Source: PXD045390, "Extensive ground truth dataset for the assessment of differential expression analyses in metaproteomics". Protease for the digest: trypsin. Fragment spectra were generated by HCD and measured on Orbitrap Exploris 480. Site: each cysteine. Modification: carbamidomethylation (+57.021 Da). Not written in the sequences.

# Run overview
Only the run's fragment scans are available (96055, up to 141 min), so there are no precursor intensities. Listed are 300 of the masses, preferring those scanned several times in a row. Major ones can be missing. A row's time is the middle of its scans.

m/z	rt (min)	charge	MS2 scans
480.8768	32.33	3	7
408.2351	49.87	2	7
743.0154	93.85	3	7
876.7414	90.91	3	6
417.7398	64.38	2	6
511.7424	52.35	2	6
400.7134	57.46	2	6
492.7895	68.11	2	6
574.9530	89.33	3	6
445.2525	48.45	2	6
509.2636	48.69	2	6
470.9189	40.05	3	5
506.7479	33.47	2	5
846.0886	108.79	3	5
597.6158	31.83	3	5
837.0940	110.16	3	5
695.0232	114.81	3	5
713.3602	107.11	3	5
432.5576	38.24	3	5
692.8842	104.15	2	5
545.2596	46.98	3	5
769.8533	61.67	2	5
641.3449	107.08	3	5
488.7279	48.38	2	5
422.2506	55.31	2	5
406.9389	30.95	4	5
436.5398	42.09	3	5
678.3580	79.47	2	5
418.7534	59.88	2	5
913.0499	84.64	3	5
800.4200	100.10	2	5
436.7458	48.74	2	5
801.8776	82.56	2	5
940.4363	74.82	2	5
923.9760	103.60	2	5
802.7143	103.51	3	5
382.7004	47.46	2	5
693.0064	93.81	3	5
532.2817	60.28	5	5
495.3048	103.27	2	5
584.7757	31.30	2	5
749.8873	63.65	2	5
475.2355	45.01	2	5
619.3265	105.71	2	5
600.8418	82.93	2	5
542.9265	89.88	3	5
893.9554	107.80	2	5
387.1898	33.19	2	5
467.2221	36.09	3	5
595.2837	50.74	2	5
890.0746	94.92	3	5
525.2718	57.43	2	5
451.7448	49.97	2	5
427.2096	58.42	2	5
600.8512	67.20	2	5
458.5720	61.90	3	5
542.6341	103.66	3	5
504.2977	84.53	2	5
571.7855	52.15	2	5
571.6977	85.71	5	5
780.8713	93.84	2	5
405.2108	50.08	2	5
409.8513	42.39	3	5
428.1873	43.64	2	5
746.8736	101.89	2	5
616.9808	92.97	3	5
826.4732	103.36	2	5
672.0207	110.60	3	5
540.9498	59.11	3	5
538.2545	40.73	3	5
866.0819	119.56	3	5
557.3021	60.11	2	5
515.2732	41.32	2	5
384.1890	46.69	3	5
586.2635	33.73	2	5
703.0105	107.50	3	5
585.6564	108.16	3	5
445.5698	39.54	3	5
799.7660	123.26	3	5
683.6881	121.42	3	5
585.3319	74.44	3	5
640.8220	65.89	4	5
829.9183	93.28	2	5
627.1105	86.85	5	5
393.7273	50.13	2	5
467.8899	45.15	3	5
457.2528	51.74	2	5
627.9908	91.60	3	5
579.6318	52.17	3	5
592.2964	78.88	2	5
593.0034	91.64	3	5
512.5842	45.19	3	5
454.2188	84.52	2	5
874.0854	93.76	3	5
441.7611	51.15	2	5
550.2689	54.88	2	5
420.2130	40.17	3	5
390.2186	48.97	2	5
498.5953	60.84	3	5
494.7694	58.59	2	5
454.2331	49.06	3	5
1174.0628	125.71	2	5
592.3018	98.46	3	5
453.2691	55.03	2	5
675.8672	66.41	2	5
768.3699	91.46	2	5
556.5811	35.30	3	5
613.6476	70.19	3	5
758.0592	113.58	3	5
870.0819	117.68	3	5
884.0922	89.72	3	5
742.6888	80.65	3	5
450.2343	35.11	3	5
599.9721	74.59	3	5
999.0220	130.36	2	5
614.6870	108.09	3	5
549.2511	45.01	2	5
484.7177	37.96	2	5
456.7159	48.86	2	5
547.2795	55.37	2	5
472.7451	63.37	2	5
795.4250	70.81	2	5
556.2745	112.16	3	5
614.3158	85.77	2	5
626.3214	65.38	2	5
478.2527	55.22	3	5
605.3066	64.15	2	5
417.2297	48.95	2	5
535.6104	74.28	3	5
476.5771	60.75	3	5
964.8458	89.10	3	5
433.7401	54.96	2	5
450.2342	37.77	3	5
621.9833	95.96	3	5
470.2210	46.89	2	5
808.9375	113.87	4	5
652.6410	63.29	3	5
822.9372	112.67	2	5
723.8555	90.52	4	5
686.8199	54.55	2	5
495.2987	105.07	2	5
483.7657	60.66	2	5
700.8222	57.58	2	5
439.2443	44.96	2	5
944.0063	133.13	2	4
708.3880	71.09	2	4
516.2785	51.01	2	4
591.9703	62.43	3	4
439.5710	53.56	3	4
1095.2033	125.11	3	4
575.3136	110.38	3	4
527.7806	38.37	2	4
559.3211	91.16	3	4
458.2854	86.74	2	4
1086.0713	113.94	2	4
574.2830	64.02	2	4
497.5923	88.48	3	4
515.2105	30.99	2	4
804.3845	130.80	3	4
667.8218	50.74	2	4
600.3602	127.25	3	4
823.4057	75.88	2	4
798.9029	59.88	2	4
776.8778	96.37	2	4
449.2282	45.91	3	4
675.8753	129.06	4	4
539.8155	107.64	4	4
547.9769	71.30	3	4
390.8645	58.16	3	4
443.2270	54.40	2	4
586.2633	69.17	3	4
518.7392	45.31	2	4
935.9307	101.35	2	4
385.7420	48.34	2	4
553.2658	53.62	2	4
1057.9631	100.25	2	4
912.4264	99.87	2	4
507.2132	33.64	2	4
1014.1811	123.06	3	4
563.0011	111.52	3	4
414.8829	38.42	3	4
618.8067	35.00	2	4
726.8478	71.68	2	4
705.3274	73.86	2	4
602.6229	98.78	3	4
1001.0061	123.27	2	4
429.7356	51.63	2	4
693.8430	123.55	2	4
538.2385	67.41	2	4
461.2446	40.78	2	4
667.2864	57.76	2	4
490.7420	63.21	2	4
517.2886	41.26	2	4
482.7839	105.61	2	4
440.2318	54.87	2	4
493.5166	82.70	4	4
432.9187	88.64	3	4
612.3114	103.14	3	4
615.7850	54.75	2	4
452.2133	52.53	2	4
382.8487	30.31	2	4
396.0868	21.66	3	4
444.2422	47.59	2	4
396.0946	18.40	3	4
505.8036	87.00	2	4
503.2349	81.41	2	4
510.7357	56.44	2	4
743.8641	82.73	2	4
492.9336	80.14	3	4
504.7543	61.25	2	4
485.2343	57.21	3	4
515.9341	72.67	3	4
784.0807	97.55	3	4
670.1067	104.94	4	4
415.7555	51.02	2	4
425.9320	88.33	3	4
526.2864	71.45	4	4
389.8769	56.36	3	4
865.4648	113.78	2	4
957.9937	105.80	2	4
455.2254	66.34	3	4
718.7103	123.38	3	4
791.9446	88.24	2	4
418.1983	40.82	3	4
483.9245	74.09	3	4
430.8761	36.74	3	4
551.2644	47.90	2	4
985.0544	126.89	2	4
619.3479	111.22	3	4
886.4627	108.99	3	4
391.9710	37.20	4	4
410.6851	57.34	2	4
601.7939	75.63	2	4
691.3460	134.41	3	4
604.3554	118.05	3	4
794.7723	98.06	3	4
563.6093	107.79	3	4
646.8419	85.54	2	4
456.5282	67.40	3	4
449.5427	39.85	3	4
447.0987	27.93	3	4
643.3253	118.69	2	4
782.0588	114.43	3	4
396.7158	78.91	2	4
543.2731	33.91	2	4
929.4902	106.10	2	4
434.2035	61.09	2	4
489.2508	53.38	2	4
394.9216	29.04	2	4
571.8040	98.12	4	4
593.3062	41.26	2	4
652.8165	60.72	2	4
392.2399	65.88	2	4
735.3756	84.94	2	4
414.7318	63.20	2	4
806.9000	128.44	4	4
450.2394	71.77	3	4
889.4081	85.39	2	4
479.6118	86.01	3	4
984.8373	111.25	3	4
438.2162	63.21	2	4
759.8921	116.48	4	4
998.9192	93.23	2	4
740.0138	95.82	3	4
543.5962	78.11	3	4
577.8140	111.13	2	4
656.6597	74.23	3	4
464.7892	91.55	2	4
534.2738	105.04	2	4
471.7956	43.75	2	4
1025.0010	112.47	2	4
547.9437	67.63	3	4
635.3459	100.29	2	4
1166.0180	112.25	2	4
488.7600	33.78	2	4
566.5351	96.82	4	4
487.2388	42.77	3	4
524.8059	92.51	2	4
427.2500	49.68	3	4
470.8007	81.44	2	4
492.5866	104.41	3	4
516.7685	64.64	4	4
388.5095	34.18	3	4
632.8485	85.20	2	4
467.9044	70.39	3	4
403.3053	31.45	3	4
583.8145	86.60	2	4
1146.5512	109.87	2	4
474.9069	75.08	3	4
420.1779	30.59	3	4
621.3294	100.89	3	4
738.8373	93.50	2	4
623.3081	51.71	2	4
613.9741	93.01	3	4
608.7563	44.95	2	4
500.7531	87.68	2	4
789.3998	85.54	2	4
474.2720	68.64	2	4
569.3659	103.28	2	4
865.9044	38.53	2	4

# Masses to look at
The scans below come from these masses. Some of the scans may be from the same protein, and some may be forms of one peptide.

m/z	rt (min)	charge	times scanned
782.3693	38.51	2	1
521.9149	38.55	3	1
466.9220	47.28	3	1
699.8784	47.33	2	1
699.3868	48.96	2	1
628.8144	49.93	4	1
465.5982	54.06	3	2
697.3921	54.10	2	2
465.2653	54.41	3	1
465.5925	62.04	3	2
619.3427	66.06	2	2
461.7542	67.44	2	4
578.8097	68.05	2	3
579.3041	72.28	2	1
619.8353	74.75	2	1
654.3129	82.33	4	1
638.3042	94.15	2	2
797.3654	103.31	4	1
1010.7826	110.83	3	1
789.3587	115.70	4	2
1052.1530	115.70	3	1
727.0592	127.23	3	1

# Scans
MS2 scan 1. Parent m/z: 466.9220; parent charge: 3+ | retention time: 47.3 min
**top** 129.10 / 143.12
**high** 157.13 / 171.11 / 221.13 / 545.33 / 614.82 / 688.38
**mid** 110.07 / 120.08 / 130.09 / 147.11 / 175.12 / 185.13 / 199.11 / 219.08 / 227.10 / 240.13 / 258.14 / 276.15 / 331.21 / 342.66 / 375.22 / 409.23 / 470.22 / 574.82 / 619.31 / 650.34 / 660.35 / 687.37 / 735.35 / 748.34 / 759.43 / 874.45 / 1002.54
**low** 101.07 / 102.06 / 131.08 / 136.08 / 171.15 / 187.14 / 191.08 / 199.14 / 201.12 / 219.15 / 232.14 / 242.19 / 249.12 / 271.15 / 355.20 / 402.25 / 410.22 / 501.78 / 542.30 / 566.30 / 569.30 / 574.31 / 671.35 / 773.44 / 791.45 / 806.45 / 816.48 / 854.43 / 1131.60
Fragment annotation: 147.11 y1 | 276.15 y2 | 375.22 y3 | 545.33 y5 | 660.35 y6 | 759.43 y7 | 874.45 y8 | 1002.54 y9 | 501.78 y9++ | 1131.60 y10 | 566.30 y10++ | 614.82 y11++ | 410.22 y11+++ | 650.34 y12++ | 171.11 b2 | 854.43 b8 | 129.10 y1-H2O | 130.09 y1-NH3 | 258.14 y2-H2O | 143.12 a2 | 355.20 PEK internal | 470.22 PEKD internal | 569.30 PEKDV internal | 102.06 Imm-E
Likeliest peptide: VAPEKDVN(+0.98)GLVEK (99%)
From: AB hydrolase-1 domain-containing protein (RL2584, Q1MG51, Rhizobium johnstonii)

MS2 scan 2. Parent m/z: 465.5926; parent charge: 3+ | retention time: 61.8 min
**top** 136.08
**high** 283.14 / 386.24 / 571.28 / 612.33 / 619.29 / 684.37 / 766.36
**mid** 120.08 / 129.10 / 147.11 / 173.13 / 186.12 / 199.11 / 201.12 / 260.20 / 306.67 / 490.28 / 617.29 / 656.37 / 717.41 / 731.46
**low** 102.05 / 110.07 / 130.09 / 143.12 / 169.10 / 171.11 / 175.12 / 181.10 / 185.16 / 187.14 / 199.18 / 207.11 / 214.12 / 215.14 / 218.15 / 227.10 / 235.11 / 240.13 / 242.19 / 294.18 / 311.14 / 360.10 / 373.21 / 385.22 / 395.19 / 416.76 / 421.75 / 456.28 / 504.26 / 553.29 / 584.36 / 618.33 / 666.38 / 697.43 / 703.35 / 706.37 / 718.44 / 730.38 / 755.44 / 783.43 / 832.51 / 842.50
Fragment annotation: 147.11 y1 | 218.15 y2 | 386.24 y4 | 612.33 y6 | 306.67 y6++ | 385.22 b3 | 571.28 b5 | 684.37 b6 | 783.43 b7 | 129.10 y1-H2O | 130.09 y1-NH3 | 201.12 y2-NH3 | 656.37 a6 | 755.44 a7 | 240.13 PAA internal | 395.19 PEPA internal | 102.05 Imm-E
Likeliest peptide: RLN(+0.98)GELVPEPAAK (98%)
From: AB hydrolase-1 domain-containing protein (RL2584, Q1MG51, Rhizobium johnstonii)

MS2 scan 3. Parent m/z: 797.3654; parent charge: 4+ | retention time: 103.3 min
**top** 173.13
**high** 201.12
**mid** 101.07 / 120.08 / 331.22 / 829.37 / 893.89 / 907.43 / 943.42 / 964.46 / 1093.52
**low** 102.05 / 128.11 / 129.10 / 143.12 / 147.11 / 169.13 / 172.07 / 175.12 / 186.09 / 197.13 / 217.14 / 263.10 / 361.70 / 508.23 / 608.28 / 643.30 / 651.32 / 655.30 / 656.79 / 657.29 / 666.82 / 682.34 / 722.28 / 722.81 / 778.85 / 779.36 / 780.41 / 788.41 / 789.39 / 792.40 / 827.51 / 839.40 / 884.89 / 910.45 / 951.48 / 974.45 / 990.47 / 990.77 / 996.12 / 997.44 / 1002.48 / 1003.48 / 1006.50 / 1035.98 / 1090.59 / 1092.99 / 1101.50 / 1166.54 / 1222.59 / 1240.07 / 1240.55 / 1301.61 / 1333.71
Fragment annotation: 175.12 y1 | 331.22 y2 | 361.70 y5++ | 656.79 y10++ | 778.85 y12++ | 829.37 y13++ | 893.89 y14++ | 943.42 y15++ | 1035.98 y17++ | 1092.99 y18++ | 1166.54 y19++ | 1240.07 y20++ | 996.12 y25+++ | 201.12 b2 | 1002.48 b9 | 1301.61 b12 | 884.89 y14-H2O++ | 173.13 a2 | 172.07 NG internal | 186.09 AN internal | 101.07 Imm-Q | 102.05 Imm-E | 120.08 Imm-F | 779.36 y12++ isotope | 1003.48 b9 isotope
Likeliest peptide: TVANANHFFNGQVETLMGECEDYLDRR (99%)
From: AB hydrolase-1 domain-containing protein (RL2584, Q1MG51, Rhizobium johnstonii)

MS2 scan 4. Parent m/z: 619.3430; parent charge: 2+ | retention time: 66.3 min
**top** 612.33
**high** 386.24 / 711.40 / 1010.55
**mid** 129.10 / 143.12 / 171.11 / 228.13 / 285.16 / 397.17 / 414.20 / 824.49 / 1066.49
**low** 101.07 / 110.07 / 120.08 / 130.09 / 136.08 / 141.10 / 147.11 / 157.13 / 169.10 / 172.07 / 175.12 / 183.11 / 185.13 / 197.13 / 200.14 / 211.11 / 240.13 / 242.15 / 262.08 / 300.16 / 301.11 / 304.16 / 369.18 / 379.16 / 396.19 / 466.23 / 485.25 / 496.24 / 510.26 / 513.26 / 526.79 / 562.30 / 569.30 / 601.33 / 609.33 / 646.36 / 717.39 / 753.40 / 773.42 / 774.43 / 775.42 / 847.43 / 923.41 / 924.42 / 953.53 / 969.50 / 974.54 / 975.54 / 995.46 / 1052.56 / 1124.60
Against scan 2, the neutral mass is about 157.08 Da lighter. Shared peaks include that scan's y1, y4 and y6. Moved by the same mass: that scan's b3 to 228.13 (b2 here), b5 to 414.20 (b4 here).
Fragment annotation: 147.11 y1 | 386.24 y4 | 612.33 y6 | 711.40 y7 | 824.49 y8 | 953.53 y9 | 1010.55 y10 | 1124.60 y11 | 228.13 b2 | 285.16 b3 | 414.20 b4 | 129.10 y1-H2O | 130.09 y1-NH3 | 211.11 b2-NH3 | 396.19 b4-H2O | 397.17 b4-NH3 | 510.26 b5-NH3 | 609.33 b6-NH3 | 200.14 a2 | 141.10 PA-CO internal | 169.10 PA internal | 172.07 NG internal | 197.13 VP internal | 240.13 PAA internal | 300.16 GEL internal | 301.11 NGE internal | 369.18 EPAA internal | 466.23 PEPAA internal
Likeliest peptide: LNGELVPEPAAK (99%)
From: AB hydrolase-1 domain-containing protein (RL2584, Q1MG51, Rhizobium johnstonii)

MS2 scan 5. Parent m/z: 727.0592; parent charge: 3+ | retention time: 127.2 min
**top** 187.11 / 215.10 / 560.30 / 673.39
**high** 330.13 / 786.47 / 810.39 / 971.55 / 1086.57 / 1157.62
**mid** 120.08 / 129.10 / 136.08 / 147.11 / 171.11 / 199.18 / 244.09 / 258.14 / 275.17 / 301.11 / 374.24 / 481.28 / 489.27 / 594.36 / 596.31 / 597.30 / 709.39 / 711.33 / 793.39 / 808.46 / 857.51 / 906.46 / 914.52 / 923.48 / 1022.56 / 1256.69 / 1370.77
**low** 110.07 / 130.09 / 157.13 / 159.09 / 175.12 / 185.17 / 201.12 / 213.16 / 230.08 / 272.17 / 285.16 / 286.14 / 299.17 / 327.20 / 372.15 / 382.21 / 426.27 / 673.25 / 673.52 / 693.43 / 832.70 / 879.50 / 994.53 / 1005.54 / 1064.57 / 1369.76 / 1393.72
Fragment annotation: 147.11 y1 | 275.17 y2 | 374.24 y3 | 489.27 y4 | 560.30 y5 | 673.39 y6 | 786.47 y7 | 857.51 y8 | 914.52 y9 | 971.55 y10 | 1086.57 y11 | 1157.62 y12 | 1256.69 y13 | 1369.76 y14 | 215.10 b2 | 330.13 b3 | 597.30 b6 | 711.33 b7 | 810.39 b8 | 923.48 b9 | 1022.56 b10 | 1393.72 b15 | 129.10 y1-H2O | 130.09 y1-NH3 | 258.14 y2-NH3 | 906.46 b9-NH3 | 1005.54 b10-NH3 | 187.11 a2 | 171.11 VA internal | 185.17 VL-CO internal | 213.16 VL internal | 230.08 DGG internal | 244.09 ADG internal | 285.16 VAN internal | 286.14 VAD internal | 299.17 GGAI internal | 301.11 ADGG internal | 327.20 NVL internal | 382.21 PVAN internal | 426.27 NVLV internal | 481.28 PVANV internal | 594.36 PVANVL internal | 1370.77 y14 isotope
Likeliest peptide: DVDPVANVLVADGGAILADVQK (99%)
From: FAD binding oxidoreductase (RL0959, Q1MKP8, Rhizobium johnstonii)

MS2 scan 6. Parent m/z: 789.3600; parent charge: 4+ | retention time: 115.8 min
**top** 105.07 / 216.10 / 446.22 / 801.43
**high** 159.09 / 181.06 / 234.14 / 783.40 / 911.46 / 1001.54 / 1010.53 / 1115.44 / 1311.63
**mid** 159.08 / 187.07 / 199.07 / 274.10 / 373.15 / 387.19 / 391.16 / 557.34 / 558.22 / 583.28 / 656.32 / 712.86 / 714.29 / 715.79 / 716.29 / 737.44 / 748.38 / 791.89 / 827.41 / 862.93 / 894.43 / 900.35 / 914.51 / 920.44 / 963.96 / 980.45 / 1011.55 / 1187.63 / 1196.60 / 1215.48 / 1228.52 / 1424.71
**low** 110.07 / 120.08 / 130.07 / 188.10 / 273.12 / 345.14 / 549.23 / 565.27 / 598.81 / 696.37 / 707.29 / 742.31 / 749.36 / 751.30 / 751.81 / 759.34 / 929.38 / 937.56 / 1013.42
Fragment annotation: 234.14 y2 | 446.22 y4 | 583.28 y5 | 696.37 y6 | 783.40 y7 | 911.46 y8 | 1010.53 y9 | 1196.60 y10 | 598.81 y10++ | 1311.63 y11 | 656.32 y11++ | 1424.71 y12 | 712.86 y12++ | 748.38 y13++ | 791.89 y14++ | 827.41 y15++ | 862.93 y16++ | 920.44 y17++ | 963.96 y18++ | 980.45 y28+++ | 216.10 b2 | 273.12 b3 | 549.23 b5 | 929.38 b9 | 1115.44 b11 | 558.22 b11++ | 1228.52 b12 | 715.79 b14++ | 565.27 y5-H2O | 894.43 y8-NH3 | 199.07 b2-NH3 | 707.29 b14-NH3++ | 742.31 b15-H2O++ | 188.10 a2 | 159.08 AS internal | 187.07 GE internal | 274.10 SDA internal | 345.14 SDAA internal | 387.19 GELS internal | 110.07 Imm-H | 120.08 Imm-F | 159.09 Imm-W | 716.29 b14++ isotope
Likeliest peptide: SQGEFDHGAGELSDAASALDWVQSLHPDSK (99%)
From: AB hydrolase-1 domain-containing protein (RL2584, Q1MG51, Rhizobium johnstonii)
Likely interfering peptide: EFNWSLPM(+15.99)PTIAR (2+), giving 391.16 b3 | 557.34 y5 | 801.43 y7 | 914.51 y8 | 1001.54 y9 | 1187.63 y10

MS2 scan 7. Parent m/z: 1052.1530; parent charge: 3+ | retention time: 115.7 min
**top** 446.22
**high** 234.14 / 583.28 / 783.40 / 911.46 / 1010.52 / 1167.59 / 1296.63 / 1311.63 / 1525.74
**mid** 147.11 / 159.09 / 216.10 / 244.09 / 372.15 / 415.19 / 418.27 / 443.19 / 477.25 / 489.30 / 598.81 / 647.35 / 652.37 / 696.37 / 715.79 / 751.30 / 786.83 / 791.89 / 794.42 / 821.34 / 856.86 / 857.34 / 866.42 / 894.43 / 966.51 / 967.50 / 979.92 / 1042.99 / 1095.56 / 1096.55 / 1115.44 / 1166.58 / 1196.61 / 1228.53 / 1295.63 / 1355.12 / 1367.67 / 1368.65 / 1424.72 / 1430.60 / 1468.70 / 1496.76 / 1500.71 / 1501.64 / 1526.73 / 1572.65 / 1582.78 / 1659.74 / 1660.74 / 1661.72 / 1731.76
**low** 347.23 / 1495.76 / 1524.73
Same neutral mass as scan 6, in a different charge state and at about the same time. The peaks in common include scan 6's y7, y8, y9, y10, y10++, y11, y12 and y14++.
Fragment annotation: 147.11 y1 | 234.14 y2 | 446.22 y4 | 583.28 y5 | 696.37 y6 | 783.40 y7 | 911.46 y8 | 1010.52 y9 | 1196.61 y10 | 598.81 y10++ | 1311.63 y11 | 1424.72 y12 | 1495.76 y13 | 1582.78 y14 | 791.89 y14++ | 216.10 b2 | 1115.44 b11 | 1228.53 b12 | 1430.60 b14 | 715.79 b14++ | 1501.64 b15 | 751.30 b15++ | 1572.65 b16 | 786.83 b16++ | 979.92 b20++ | 1355.12 b26++ | 894.43 y8-NH3 | 1368.65 y26-NH3++ | 821.34 b17-H2O++ | 856.86 b18-H2O++ | 857.34 b18-NH3++ | 159.09 Imm-W | 1496.76 y13 isotope
Likeliest peptide: SQGEFDHGAGELSDAASALDWVQSLHPDSK (99%)
From: AB hydrolase-1 domain-containing protein (RL2584, Q1MG51, Rhizobium johnstonii)
Likely interfering peptide: AGDQACDDTCELIYAALSK (2+), giving 244.09 b3 | 347.23 y3 | 372.15 b4 | 418.27 y4 | 443.19 b5 | 489.30 y5 | 652.37 y6

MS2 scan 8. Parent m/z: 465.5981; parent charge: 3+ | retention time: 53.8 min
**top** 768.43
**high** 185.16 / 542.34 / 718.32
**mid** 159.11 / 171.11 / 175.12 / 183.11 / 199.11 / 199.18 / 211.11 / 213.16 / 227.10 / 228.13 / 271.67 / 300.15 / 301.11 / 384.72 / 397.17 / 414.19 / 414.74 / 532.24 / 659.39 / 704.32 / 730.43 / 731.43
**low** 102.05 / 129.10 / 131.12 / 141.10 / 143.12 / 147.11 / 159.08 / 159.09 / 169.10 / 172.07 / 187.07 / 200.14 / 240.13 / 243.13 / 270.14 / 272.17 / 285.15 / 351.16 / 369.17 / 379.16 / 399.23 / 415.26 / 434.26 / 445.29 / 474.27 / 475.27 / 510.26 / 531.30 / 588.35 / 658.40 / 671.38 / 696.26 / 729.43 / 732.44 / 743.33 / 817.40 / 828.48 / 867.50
Fragment annotation: 175.12 y1 | 445.29 y4 | 542.34 y5 | 271.67 y5++ | 671.38 y6 | 768.43 y7 | 384.72 y7++ | 867.50 y8 | 434.26 y8++ | 228.13 b2 | 285.15 b3 | 211.11 b2-NH3 | 397.17 b4-NH3 | 510.26 b5-NH3 | 240.13 PAA internal | 300.15 GEL internal | 301.11 NGE internal | 369.17 EPAA internal | 399.23 GELV internal | 102.05 Imm-E
Likeliest peptide: LNGELVPEPAAKR isolated at M+1 (99%)
From: AB hydrolase-1 domain-containing protein (RL2584, Q1MG51, Rhizobium johnstonii)

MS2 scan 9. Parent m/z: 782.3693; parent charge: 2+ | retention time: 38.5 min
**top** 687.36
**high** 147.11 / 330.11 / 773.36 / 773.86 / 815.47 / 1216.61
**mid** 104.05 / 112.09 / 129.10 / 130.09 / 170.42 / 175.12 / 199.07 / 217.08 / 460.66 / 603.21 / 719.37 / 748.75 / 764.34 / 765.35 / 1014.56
Fragment annotation: 147.11 y1 | 687.36 y7 | 1014.56 y10 | 1216.61 y12 | 217.08 b2 | 129.10 y1-H2O | 130.09 y1-NH3 | 199.07 b2-H2O | 330.11 b3-H2O | 603.21 b6-H2O | 773.36 parent-H2O++ | 104.05 Imm-M | 773.86 parent-H2O++ isotope
Likeliest peptide: ESMSDAQKPEGGSIK (90%)
From: FAD binding oxidoreductase (RL0959, Q1MKP8, Rhizobium johnstonii)

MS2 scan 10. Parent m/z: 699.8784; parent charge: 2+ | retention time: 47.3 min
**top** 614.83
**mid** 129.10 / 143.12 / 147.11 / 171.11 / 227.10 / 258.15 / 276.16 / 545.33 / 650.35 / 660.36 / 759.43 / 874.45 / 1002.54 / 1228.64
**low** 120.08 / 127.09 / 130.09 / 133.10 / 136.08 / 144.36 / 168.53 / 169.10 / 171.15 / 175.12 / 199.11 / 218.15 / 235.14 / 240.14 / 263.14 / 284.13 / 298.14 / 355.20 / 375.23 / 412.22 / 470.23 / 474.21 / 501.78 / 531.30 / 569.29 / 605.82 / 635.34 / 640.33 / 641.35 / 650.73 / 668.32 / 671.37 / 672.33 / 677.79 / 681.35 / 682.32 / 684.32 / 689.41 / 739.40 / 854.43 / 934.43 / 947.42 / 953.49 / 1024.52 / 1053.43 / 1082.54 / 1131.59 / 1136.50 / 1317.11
The same neutral mass as scan 1, at another charge and at about the same time. Shared peaks include scan 1's y6, y7, y8, y9, y9++, y10, y11++ and y12++.
Fragment annotation: 147.11 y1 | 276.16 y2 | 375.23 y3 | 545.33 y5 | 660.36 y6 | 759.43 y7 | 874.45 y8 | 1002.54 y9 | 501.78 y9++ | 1131.59 y10 | 1228.64 y11 | 614.83 y11++ | 650.35 y12++ | 171.11 b2 | 640.33 b6 | 739.40 b7 | 854.43 b8 | 129.10 y1-H2O | 130.09 y1-NH3 | 258.15 y2-H2O | 605.82 y11-H2O++ | 143.12 a2 | 169.10 AP internal | 199.11 PE-CO internal | 227.10 PE internal | 298.14 APE internal | 355.20 PEK internal | 470.23 PEKD internal | 569.29 PEKDV internal | 684.32 PEKDVN(+0.98) internal
Likeliest peptide: VAPEKDVN(+0.98)GLVEK (99%)
From: AB hydrolase-1 domain-containing protein (RL2584, Q1MG51, Rhizobium johnstonii)

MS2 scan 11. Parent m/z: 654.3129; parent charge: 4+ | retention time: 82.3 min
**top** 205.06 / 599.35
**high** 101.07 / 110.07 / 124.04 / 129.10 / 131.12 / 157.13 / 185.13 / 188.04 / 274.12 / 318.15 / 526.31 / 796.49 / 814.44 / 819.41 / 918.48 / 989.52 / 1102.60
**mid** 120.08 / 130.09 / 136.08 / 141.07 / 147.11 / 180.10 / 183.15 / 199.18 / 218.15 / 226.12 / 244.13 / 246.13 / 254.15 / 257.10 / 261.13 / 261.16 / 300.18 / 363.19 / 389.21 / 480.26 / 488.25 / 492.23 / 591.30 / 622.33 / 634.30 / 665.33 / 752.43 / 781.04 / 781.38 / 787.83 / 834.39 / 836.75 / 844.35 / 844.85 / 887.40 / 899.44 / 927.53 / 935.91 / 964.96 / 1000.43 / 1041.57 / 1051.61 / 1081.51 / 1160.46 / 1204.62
Fragment annotation: 147.11 y1 | 261.16 y2 | 389.21 y4 | 599.35 y6 | 300.18 y6++ | 814.44 y8 | 927.53 y9 | 1041.57 y10 | 1204.62 y11 | 899.44 y17++ | 964.96 y18++ | 781.04 y22+++ | 834.39 y23+++ | 274.12 b2 | 492.23 b4 | 1160.46 b11 | 844.35 b15++ | 129.10 y1-H2O | 130.09 y1-NH3 | 244.13 y2-NH3 | 935.91 b17-NH3++ | 246.13 a2 | 101.07 Imm-Q | 110.07 Imm-H | 120.08 Imm-F | 136.08 Imm-Y | 781.38 y22+++ isotope | 844.85 b15++ isotope
Likeliest peptide: ICAFGHMGDGNIHYNISQPLGANK (99%)
From: FAD binding oxidoreductase (RL0959, Q1MKP8, Rhizobium johnstonii)
Likely interfering peptide: GM(+15.99)LAVDLVESEK (2+), giving 205.06 b2 | 318.15 b3 | 363.19 y3 | 488.25 b5 | 591.30 y5 | 819.41 y7 | 918.48 y8 | 989.52 y9 | 1102.60 y10

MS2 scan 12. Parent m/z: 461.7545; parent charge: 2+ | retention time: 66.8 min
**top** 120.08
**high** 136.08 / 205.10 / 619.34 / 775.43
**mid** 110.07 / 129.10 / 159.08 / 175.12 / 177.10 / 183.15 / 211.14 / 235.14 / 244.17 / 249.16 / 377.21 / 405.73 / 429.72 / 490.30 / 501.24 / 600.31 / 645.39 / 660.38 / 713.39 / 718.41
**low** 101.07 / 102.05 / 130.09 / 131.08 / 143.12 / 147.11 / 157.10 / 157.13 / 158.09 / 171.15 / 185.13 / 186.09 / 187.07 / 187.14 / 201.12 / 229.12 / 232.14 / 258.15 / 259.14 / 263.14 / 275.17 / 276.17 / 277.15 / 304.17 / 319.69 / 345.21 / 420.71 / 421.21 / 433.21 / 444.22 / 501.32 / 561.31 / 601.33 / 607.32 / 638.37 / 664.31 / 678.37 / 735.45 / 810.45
Fragment annotation: 175.12 y1 | 276.17 y2 | 377.21 y3 | 490.30 y4 | 619.34 y5 | 718.41 y6 | 775.43 y7 | 205.10 b2 | 304.17 b3 | 433.21 b4 | 158.09 y1-NH3 | 259.14 y2-NH3 | 601.33 y5-H2O | 177.10 a2 | 129.10 GV-CO internal | 157.10 GV internal | 201.12 VE-CO internal | 229.12 VE internal | 102.05 Imm-E | 120.08 Imm-F
Likeliest peptide: FGVEITTR (99%)
From: FAD binding oxidoreductase (RL0959, Q1MKP8, Rhizobium johnstonii)

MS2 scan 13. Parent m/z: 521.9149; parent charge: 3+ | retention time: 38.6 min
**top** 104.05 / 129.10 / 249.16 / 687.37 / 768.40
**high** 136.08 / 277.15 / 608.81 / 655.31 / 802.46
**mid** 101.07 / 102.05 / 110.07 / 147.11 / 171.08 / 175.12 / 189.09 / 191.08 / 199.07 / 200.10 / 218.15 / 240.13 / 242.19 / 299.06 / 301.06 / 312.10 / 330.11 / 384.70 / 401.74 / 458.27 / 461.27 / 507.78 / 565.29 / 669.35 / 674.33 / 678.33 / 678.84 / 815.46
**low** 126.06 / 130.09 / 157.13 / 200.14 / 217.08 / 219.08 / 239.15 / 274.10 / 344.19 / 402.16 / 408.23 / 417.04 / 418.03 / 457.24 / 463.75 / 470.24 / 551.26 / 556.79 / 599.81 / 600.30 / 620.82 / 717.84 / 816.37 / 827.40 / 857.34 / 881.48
Same neutral mass as scan 9, in a different charge state and at about the same time. The peaks in common include that scan's b2, y1 and y7.
Fragment annotation: 147.11 y1 | 461.27 y5 | 687.37 y7 | 344.19 y7++ | 815.46 y8 | 408.23 y8++ | 507.78 y10++ | 565.29 y11++ | 608.81 y12++ | 674.33 y13++ | 717.84 y14++ | 217.08 b2 | 129.10 y1-H2O | 130.09 y1-NH3 | 242.19 y2-H2O | 463.75 y9-NH3++ | 556.79 y11-NH3++ | 599.81 y12-H2O++ | 600.30 y12-NH3++ | 199.07 b2-H2O | 330.11 b3-H2O | 102.05 a1 | 189.09 a2 | 274.10 SDA internal | 402.16 SDAQ internal | 101.07 Imm-Q | 104.05 Imm-M
Likeliest peptide: ESMSDAQKPEGGSIK (99%)
From: FAD binding oxidoreductase (RL0959, Q1MKP8, Rhizobium johnstonii)
Likely interfering peptide: YIIGQHDAK (2+), giving 218.15 y2 | 277.15 b2 | 470.24 y4 | 655.31 y6 | 768.40 y7 | 881.48 y8

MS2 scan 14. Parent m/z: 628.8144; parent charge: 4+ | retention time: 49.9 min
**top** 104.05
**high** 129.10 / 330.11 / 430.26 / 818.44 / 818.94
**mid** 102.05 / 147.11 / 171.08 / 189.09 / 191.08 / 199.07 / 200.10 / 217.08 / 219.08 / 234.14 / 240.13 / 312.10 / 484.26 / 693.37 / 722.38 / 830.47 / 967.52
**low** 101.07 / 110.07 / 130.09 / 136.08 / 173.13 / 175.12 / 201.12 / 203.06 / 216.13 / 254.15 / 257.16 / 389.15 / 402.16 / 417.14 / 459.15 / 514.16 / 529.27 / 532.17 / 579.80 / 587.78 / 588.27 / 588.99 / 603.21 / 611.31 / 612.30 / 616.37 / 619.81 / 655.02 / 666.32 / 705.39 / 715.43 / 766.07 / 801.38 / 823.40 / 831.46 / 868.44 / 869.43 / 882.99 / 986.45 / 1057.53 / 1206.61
Relative to scan 13, the neutral mass is about 948.51 Da heavier. Shared peaks include scan 13's b2 and y1. Moved by the same mass, divided by the ion's charge: scan 13's y7++ to 818.44 (y16++ here).
Fragment annotation: 147.11 y1 | 234.14 y2 | 430.26 y4 | 616.37 y6 | 715.43 y7 | 967.52 y9 | 484.26 y9++ | 705.39 y14++ | 818.44 y16++ | 655.02 y19+++ | 693.37 y20+++ | 722.38 y21+++ | 766.07 y22+++ | 217.08 b2 | 129.10 y1-H2O | 130.09 y1-NH3 | 216.13 y2-H2O | 199.07 b2-H2O | 330.11 b3-H2O | 417.14 b4-H2O | 532.17 b5-H2O | 603.21 b6-H2O | 102.05 a1 | 189.09 a2 | 173.13 SI-CO internal | 191.08 SM-CO internal | 200.10 AQ internal | 201.12 SI internal | 203.06 SD internal | 219.08 SM internal | 257.16 QK internal | 402.16 SDAQ internal | 101.07 Imm-Q | 104.05 Imm-M | 110.07 Imm-H | 818.94 y16++ isotope
Likeliest peptide: ESMSDAQKPEGGSIKHDVSVPVSK (99%)
From: FAD binding oxidoreductase (RL0959, Q1MKP8, Rhizobium johnstonii)

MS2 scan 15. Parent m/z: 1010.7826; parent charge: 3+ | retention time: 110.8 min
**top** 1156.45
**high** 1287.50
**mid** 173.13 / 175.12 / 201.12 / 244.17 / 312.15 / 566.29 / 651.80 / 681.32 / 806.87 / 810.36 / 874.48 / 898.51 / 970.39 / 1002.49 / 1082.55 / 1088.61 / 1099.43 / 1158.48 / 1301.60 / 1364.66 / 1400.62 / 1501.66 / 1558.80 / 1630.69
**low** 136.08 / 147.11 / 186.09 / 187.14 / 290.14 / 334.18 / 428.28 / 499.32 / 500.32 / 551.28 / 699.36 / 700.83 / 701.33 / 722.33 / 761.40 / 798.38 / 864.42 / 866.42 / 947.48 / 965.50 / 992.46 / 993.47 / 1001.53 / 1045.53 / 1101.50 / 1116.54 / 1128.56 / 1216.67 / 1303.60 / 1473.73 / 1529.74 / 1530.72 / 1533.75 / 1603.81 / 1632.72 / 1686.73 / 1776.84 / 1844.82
Relative to scan 3, this peptide measures about 156.11 Da lighter. Shared peaks include that scan's b2, b9, b12 and y1.
Fragment annotation: 175.12 y1 | 290.14 y2 | 566.29 y4 | 681.32 y5 | 810.36 y6 | 970.39 y7 | 1099.43 y8 | 1156.45 y9 | 1287.50 y10 | 1501.66 y12 | 1630.69 y13 | 201.12 b2 | 1002.49 b9 | 1116.54 b10 | 1301.60 b12 | 700.83 b13++ | 1529.74 b14 | 806.87 b15-H2O++ | 173.13 a2 | 244.17 a3 | 186.09 AN internal | 136.08 Imm-Y | 701.33 b13++ isotope
Likeliest peptide: TVANANHFFNGQVETLMGECEDYLDR (99%)
From: AB hydrolase-1 domain-containing protein (RL2584, Q1MG51, Rhizobium johnstonii)

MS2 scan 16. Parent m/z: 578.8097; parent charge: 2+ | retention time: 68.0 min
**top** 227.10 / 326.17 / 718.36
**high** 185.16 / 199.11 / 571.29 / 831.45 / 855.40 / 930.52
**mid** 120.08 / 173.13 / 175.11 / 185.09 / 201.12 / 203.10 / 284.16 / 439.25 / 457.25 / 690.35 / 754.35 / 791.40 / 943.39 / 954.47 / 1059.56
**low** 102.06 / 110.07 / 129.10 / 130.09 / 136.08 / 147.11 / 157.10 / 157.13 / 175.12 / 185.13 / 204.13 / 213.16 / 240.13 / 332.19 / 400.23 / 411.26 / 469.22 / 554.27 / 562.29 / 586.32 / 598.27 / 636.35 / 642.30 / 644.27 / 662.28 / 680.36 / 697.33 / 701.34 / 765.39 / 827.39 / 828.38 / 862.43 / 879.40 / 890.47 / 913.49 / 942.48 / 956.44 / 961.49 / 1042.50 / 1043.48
Fragment annotation: 400.23 y4 | 457.25 y5 | 571.29 y6 | 718.36 y7 | 831.45 y8 | 930.52 y9 | 1059.56 y10 | 227.10 b2 | 326.17 b3 | 439.25 b4 | 586.32 b5 | 554.27 y6-NH3 | 701.34 y7-NH3 | 913.49 y9-NH3 | 199.11 a2 | 411.26 a4 | 185.16 VI-CO internal | 213.16 VI internal | 102.06 Imm-E | 120.08 Imm-F
Likeliest peptide: PEVIFNGPAGR (99%)
From: AB hydrolase-1 domain-containing protein (RL2584, Q1MG51, Rhizobium johnstonii)

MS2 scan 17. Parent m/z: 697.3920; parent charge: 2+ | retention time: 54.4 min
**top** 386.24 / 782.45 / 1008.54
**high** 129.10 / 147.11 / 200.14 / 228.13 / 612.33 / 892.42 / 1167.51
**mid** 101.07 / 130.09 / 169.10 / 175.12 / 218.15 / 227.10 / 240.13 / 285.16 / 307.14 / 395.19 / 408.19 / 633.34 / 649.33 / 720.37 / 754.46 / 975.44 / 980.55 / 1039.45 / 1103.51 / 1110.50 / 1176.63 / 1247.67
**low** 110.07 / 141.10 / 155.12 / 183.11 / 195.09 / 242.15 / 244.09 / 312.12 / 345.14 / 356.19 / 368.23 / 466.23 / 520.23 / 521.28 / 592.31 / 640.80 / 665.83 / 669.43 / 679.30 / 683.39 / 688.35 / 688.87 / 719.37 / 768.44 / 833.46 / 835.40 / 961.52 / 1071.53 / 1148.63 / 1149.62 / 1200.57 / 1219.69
Compared with scan 2, the neutral mass is about 0.99 Da lighter. Shared peaks include scan 2's y1, y2, y4 and y6. Moved by the same mass: scan 2's b6 to 683.39, b7 to 782.45.
Fragment annotation: 147.11 y1 | 218.15 y2 | 386.24 y4 | 612.33 y6 | 683.39 b6 | 782.45 b7 | 1008.54 b9 | 1176.63 b11 | 1247.67 b12 | 129.10 y1-H2O | 130.09 y1-NH3 | 200.14 y2-H2O | 368.23 y4-H2O | 980.55 a9 | 1148.63 a11 | 141.10 PA-CO internal | 169.10 PA internal | 227.10 PE internal | 240.13 PAA internal | 395.19 PEPA internal | 466.23 PEPAA internal
Likeliest peptide: RLNGELVPEPAAK (90%)
From: AB hydrolase-1 domain-containing protein (RL2584, Q1MG51, Rhizobium johnstonii)
Likely interfering peptide: NLGAM(+15.99)GDAGAITCK (2+), giving 228.13 b2 | 285.16 b3 | 307.14 y2 | 356.19 b4 | 408.19 y3 | 521.28 y4 | 592.31 y5 | 649.33 y6 | 720.37 y7 | 835.40 y8 | 892.42 y9 | 1039.45 y10 | 1167.51 y12

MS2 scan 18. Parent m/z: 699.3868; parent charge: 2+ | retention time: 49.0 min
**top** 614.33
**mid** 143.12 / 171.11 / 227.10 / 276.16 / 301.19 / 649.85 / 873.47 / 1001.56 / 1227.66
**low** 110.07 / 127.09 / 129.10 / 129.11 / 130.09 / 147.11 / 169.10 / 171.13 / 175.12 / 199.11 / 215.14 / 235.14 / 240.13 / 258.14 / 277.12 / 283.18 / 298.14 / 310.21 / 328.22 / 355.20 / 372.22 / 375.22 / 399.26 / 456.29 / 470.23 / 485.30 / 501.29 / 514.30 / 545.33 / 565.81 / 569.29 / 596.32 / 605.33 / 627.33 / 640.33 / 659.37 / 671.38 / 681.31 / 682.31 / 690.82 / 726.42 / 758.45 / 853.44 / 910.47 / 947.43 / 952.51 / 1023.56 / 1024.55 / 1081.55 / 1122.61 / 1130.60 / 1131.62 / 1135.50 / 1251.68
Compared with scan 10, this peptide measures about 0.98 Da lighter. The peaks in common include scan 10's b2, b6, y1, y2, y3 and y5. Moved by the same mass: scan 10's b8 to 853.44, y6 to 659.37, y7 to 758.45, y8 to 873.47, y9 to 1001.56.
Fragment annotation: 147.11 y1 | 276.16 y2 | 375.22 y3 | 545.33 y5 | 659.37 y6 | 758.45 y7 | 873.47 y8 | 1001.56 y9 | 501.29 y9++ | 1130.60 y10 | 565.81 y10++ | 1227.66 y11 | 614.33 y11++ | 649.85 y12++ | 171.11 b2 | 640.33 b6 | 853.44 b8 | 910.47 b9 | 1023.56 b10 | 1122.61 b11 | 129.10 y1-H2O | 130.09 y1-NH3 | 258.14 y2-H2O | 605.33 y11-H2O++ | 143.12 a2 | 169.10 AP internal | 199.11 PE-CO internal | 227.10 PE internal | 298.14 APE internal | 355.20 PEK internal | 470.23 PEKD internal | 569.29 PEKDV internal
Likeliest peptide: VAPEKDVNGLVEK (99%)
From: AB hydrolase-1 domain-containing protein (RL2584, Q1MG51, Rhizobium johnstonii)

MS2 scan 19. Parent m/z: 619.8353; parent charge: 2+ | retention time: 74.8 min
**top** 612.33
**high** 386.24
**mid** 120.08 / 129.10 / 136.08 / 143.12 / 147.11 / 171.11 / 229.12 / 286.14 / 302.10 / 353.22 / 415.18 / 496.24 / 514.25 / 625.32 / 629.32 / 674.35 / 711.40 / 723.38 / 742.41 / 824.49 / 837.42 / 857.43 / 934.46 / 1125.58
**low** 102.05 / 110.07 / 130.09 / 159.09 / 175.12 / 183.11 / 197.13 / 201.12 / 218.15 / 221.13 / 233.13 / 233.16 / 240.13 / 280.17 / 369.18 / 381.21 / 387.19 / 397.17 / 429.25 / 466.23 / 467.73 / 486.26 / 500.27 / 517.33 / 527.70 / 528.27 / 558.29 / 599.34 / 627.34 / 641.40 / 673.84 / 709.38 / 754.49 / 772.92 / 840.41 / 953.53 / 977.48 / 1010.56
Against scan 4, the neutral mass is about 0.98 Da heavier. Shared peaks include that scan's y1, y4, y6, y7, y8, y9 and y10. Shifted by that mass: that scan's b2 to 229.12, b3 to 286.14, b4 to 415.18, y11 to 1125.58.
Fragment annotation: 147.11 y1 | 218.15 y2 | 386.24 y4 | 612.33 y6 | 711.40 y7 | 824.49 y8 | 953.53 y9 | 1010.56 y10 | 1125.58 y11 | 229.12 b2 | 286.14 b3 | 415.18 b4 | 528.27 b5 | 627.34 b6 | 129.10 y1-H2O | 130.09 y1-NH3 | 397.17 b4-H2O | 201.12 a2 | 387.19 a4 | 500.27 a5 | 599.34 a6 | 197.13 VP internal | 240.13 PAA internal | 302.10 N(+0.98)GE internal | 369.18 EPAA internal | 466.23 PEPAA internal | 102.05 Imm-E
Likeliest peptide: LN(+0.98)GELVPEPAAK (99%)
From: AB hydrolase-1 domain-containing protein (RL2584, Q1MG51, Rhizobium johnstonii)

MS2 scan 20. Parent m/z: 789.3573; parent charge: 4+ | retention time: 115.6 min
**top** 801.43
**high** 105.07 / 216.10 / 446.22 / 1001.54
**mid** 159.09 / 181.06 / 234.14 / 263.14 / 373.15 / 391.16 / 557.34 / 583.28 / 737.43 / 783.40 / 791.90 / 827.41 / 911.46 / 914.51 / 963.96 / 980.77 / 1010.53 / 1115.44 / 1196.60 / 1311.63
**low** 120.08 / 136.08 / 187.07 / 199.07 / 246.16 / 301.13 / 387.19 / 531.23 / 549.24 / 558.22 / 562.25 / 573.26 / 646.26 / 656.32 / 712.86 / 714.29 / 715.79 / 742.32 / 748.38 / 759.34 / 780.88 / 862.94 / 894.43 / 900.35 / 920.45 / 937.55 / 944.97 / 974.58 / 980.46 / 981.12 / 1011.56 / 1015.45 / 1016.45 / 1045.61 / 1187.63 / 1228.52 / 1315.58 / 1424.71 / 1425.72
The same precursor as scan 6 and at about the same time. The peaks in common include scan 6's y12++, y13++, y14++, y15++, y16++, y17++, y18++ and y28+++.
Fragment annotation: 234.14 y2 | 446.22 y4 | 583.28 y5 | 783.40 y7 | 911.46 y8 | 1010.53 y9 | 1196.60 y10 | 1311.63 y11 | 656.32 y11++ | 1424.71 y12 | 712.86 y12++ | 748.38 y13++ | 791.90 y14++ | 827.41 y15++ | 862.94 y16++ | 920.45 y17++ | 963.96 y18++ | 980.46 y28+++ | 216.10 b2 | 1115.44 b11 | 558.22 b11++ | 1228.52 b12 | 715.79 b14++ | 894.43 y8-NH3 | 199.07 b2-NH3 | 742.32 b15-H2O++ | 187.07 GE internal | 387.19 GELS internal | 120.08 Imm-F | 159.09 Imm-W | 1425.72 y12 isotope
Likeliest peptide: SQGEFDHGAGELSDAASALDWVQSLHPDSK (90%)
From: AB hydrolase-1 domain-containing protein (RL2584, Q1MG51, Rhizobium johnstonii)
Likely interfering peptide: EFNWSLPM(+15.99)PTIAR (2+), giving 246.16 y2 | 391.16 b3 | 557.34 y5 | 801.43 y7 | 914.51 y8 | 1001.54 y9 | 1187.63 y10

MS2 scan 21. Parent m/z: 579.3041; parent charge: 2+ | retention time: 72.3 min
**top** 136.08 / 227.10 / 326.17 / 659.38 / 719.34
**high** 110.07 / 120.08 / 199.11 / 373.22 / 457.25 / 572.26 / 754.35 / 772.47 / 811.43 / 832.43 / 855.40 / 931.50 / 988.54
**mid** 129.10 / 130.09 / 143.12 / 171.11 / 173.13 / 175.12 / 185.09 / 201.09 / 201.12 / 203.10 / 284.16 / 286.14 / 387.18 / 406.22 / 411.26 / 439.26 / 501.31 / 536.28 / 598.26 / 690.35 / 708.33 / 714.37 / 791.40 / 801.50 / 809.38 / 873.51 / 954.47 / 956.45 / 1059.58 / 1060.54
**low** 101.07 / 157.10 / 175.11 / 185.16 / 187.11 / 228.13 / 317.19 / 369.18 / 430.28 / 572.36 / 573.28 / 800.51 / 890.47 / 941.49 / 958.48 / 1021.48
Relative to scan 16, the neutral mass is about 0.99 Da heavier. Recurring here: scan 16's b2, b3, b4 and y5. Shifted by that mass: that scan's y7 to 719.34, y8 to 832.43, y9 to 931.50, y10 to 1060.54.
Fragment annotation: 175.12 y1 | 457.25 y5 | 719.34 y7 | 832.43 y8 | 931.50 y9 | 1060.54 y10 | 227.10 b2 | 326.17 b3 | 439.26 b4 | 199.11 a2 | 120.08 Imm-F
Likeliest peptide: PEVIFN(+0.98)GPAGR (98%)
From: AB hydrolase-1 domain-containing protein (RL2584, Q1MG51, Rhizobium johnstonii)

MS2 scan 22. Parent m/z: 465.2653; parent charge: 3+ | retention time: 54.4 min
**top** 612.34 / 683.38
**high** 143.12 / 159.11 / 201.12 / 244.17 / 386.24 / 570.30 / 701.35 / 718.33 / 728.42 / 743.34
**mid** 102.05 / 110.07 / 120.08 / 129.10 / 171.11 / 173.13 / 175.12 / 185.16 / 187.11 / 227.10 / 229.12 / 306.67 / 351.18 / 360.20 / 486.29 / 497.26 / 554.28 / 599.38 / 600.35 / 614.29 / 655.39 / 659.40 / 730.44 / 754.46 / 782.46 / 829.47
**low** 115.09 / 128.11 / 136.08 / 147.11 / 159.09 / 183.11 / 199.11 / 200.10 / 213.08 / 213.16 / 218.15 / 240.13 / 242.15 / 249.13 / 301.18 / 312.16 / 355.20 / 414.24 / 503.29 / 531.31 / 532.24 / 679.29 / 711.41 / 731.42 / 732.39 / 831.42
Same neutral mass as scan 17, in a different charge state and at about the same time. Recurring here: that scan's b6, b7, y1, y2, y4 and y6.
Fragment annotation: 147.11 y1 | 218.15 y2 | 386.24 y4 | 612.34 y6 | 306.67 y6++ | 570.30 b5 | 683.38 b6 | 782.46 b7 | 129.10 y1-H2O | 201.12 y2-NH3 | 655.39 a6 | 754.46 a7 | 240.13 PAA internal | 102.05 Imm-E
Likeliest peptide: RLNGELVPEPAAK (99%)
From: AB hydrolase-1 domain-containing protein (RL2584, Q1MG51, Rhizobium johnstonii)

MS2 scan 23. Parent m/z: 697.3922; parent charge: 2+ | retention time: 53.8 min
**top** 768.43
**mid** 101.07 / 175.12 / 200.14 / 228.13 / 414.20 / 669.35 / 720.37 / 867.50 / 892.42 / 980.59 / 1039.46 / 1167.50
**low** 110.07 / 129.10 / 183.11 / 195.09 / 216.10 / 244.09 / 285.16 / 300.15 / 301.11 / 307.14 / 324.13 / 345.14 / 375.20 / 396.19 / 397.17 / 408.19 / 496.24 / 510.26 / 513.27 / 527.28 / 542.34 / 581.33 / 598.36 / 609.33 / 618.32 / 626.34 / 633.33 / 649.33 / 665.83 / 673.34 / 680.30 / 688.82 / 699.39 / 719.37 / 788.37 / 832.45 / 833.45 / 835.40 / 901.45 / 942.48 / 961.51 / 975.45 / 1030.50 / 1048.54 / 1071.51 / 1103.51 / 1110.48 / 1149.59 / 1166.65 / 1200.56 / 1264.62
Against scan 4, the neutral mass is about 156.10 Da heavier. Shared peaks include that scan's b2, b3 and b4. Moved by the same mass: that scan's y4 to 542.34 (y5 here), y6 to 768.43 (y7 here), y7 to 867.50 (y8 here), y8 to 980.59 (y9 here), y10 to 1166.65 (y11 here).
Fragment annotation: 175.12 y1 | 542.34 y5 | 768.43 y7 | 867.50 y8 | 980.59 y9 | 1166.65 y11 | 228.13 b2 | 285.16 b3 | 414.20 b4 | 527.28 b5 | 626.34 b6 | 397.17 b4-NH3 | 510.26 b5-NH3 | 609.33 b6-NH3 | 200.14 a2 | 300.15 GEL internal | 301.11 NGE internal
Likeliest peptide: LNGELVPEPAAKR (99%)
From: AB hydrolase-1 domain-containing protein (RL2584, Q1MG51, Rhizobium johnstonii)
Likely interfering peptide: NLGAM(+15.99)GDAGAITCK (2+), giving 307.14 y2 | 408.19 y3 | 649.33 y6 | 720.37 y7 | 835.40 y8 | 892.42 y9 | 1039.46 y10

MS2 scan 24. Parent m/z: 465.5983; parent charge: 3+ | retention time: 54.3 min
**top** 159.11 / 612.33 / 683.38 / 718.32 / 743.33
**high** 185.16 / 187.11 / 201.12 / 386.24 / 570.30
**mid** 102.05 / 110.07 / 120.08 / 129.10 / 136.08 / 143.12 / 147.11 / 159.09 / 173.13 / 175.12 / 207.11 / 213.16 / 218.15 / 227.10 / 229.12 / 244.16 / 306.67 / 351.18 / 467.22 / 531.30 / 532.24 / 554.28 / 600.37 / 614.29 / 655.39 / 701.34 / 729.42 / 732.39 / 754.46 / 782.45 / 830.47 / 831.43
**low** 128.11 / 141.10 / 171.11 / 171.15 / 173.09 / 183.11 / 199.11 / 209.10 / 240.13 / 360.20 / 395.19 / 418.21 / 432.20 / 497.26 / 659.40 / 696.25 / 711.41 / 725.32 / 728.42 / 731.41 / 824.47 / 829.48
Fragment annotation: 147.11 y1 | 218.15 y2 | 386.24 y4 | 612.33 y6 | 306.67 y6++ | 570.30 b5 | 683.38 b6 | 782.45 b7 | 129.10 y1-H2O | 201.12 y2-NH3 | 655.39 a6 | 754.46 a7 | 240.13 PAA internal | 395.19 PEPA internal | 102.05 Imm-E
Likeliest peptide: RLNGELVPEPAAK isolated at M+1 (99%)
From: AB hydrolase-1 domain-containing protein (RL2584, Q1MG51, Rhizobium johnstonii)

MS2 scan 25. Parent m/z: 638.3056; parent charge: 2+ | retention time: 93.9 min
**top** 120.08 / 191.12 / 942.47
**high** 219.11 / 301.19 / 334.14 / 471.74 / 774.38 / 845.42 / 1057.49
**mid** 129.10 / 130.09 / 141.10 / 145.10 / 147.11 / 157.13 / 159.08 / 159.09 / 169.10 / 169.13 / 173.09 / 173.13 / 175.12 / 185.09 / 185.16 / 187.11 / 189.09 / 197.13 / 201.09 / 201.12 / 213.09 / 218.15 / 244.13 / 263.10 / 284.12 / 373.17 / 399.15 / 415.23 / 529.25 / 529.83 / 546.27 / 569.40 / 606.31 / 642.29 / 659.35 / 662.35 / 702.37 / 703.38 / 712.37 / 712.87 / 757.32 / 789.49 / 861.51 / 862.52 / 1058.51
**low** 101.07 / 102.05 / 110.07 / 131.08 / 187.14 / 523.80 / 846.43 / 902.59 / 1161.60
Fragment annotation: 147.11 y1 | 301.19 y3 | 415.23 y4 | 546.27 y5 | 659.35 y6 | 774.38 y7 | 845.42 y8 | 942.47 y9 | 471.74 y9++ | 529.25 y10++ | 219.11 b2 | 334.14 b3 | 129.10 y1-H2O | 130.09 y1-NH3 | 187.11 y2-NH3 | 191.12 a2 | 141.10 PA-CO internal | 169.10 PA internal | 185.09 DP-CO internal | 213.09 DP internal | 263.10 FD internal | 284.12 DPA internal | 399.15 DPAD internal | 642.29 PADIMN internal | 120.08 Imm-F
Likeliest peptide: AFDPADIMNPGK (99%)
From: FAD binding oxidoreductase (RL0959, Q1MKP8, Rhizobium johnstonii)
Likely interfering peptide: TAAEIGYPVLIK (2+), giving 173.09 b2 | 244.13 b3 | 373.17 b4 | 569.40 y5 | 789.49 y7

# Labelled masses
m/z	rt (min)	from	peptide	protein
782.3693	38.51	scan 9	ESMSDAQKPEGGSIK	FAD binding oxidoreductase (Q1MKP8)
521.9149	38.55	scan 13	ESMSDAQKPEGGSIK	FAD binding oxidoreductase (Q1MKP8)
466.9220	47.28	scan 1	VAPEKDVN(+0.98)GLVEK	AB hydrolase-1 domain-containing protein (Q1MG51)
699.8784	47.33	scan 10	VAPEKDVN(+0.98)GLVEK	AB hydrolase-1 domain-containing protein (Q1MG51)
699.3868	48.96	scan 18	VAPEKDVNGLVEK	AB hydrolase-1 domain-containing protein (Q1MG51)
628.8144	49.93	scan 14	ESMSDAQKPEGGSIKHDVSVPVSK	FAD binding oxidoreductase (Q1MKP8)
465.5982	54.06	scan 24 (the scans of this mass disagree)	RLNGELVPEPAAK isolated at M+1	AB hydrolase-1 domain-containing protein (Q1MG51)
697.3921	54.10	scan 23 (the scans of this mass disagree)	LNGELVPEPAAKR	AB hydrolase-1 domain-containing protein (Q1MG51)
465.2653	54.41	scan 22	RLNGELVPEPAAK	AB hydrolase-1 domain-containing protein (Q1MG51)
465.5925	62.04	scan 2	RLN(+0.98)GELVPEPAAK	AB hydrolase-1 domain-containing protein (Q1MG51)
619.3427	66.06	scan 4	LNGELVPEPAAK	AB hydrolase-1 domain-containing protein (Q1MG51)
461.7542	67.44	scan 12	FGVEITTR	FAD binding oxidoreductase (Q1MKP8)
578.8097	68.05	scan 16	PEVIFNGPAGR	AB hydrolase-1 domain-containing protein (Q1MG51)
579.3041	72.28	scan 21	PEVIFN(+0.98)GPAGR	AB hydrolase-1 domain-containing protein (Q1MG51)
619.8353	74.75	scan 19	LN(+0.98)GELVPEPAAK	AB hydrolase-1 domain-containing protein (Q1MG51)
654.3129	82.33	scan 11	ICAFGHMGDGNIHYNISQPLGANK	FAD binding oxidoreductase (Q1MKP8)
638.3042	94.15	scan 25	AFDPADIMNPGK	FAD binding oxidoreductase (Q1MKP8)
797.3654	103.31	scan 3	TVANANHFFNGQVETLMGECEDYLDRR	AB hydrolase-1 domain-containing protein (Q1MG51)
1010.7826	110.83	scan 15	TVANANHFFNGQVETLMGECEDYLDR	AB hydrolase-1 domain-containing protein (Q1MG51)
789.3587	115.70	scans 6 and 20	SQGEFDHGAGELSDAASALDWVQSLHPDSK	AB hydrolase-1 domain-containing protein (Q1MG51)
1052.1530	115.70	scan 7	SQGEFDHGAGELSDAASALDWVQSLHPDSK	AB hydrolase-1 domain-containing protein (Q1MG51)
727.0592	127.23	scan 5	DVDPVANVLVADGGAILADVQK	FAD binding oxidoreductase (Q1MKP8)

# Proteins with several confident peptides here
- Scans 1, 2, 3, 4, 6, 7, 8, 10, 15, 16, 17, 18, 19, 20, 21, 22, 23 and 24: 8 peptides of AB hydrolase-1 domain-containing protein (RL2584, Q1MG51, Rhizobium johnstonii). These scans cover residues 2-12, 71-100, 159-171 and 184-223 of its 225 residues.
- Scans 5, 9, 11, 12, 13, 14 and 25: 6 peptides of FAD binding oxidoreductase (RL0959, Q1MKP8, Rhizobium johnstonii). These scans cover residues 103-124, 261-268, 335-358, 379-402 and 459-470 of its 476 residues.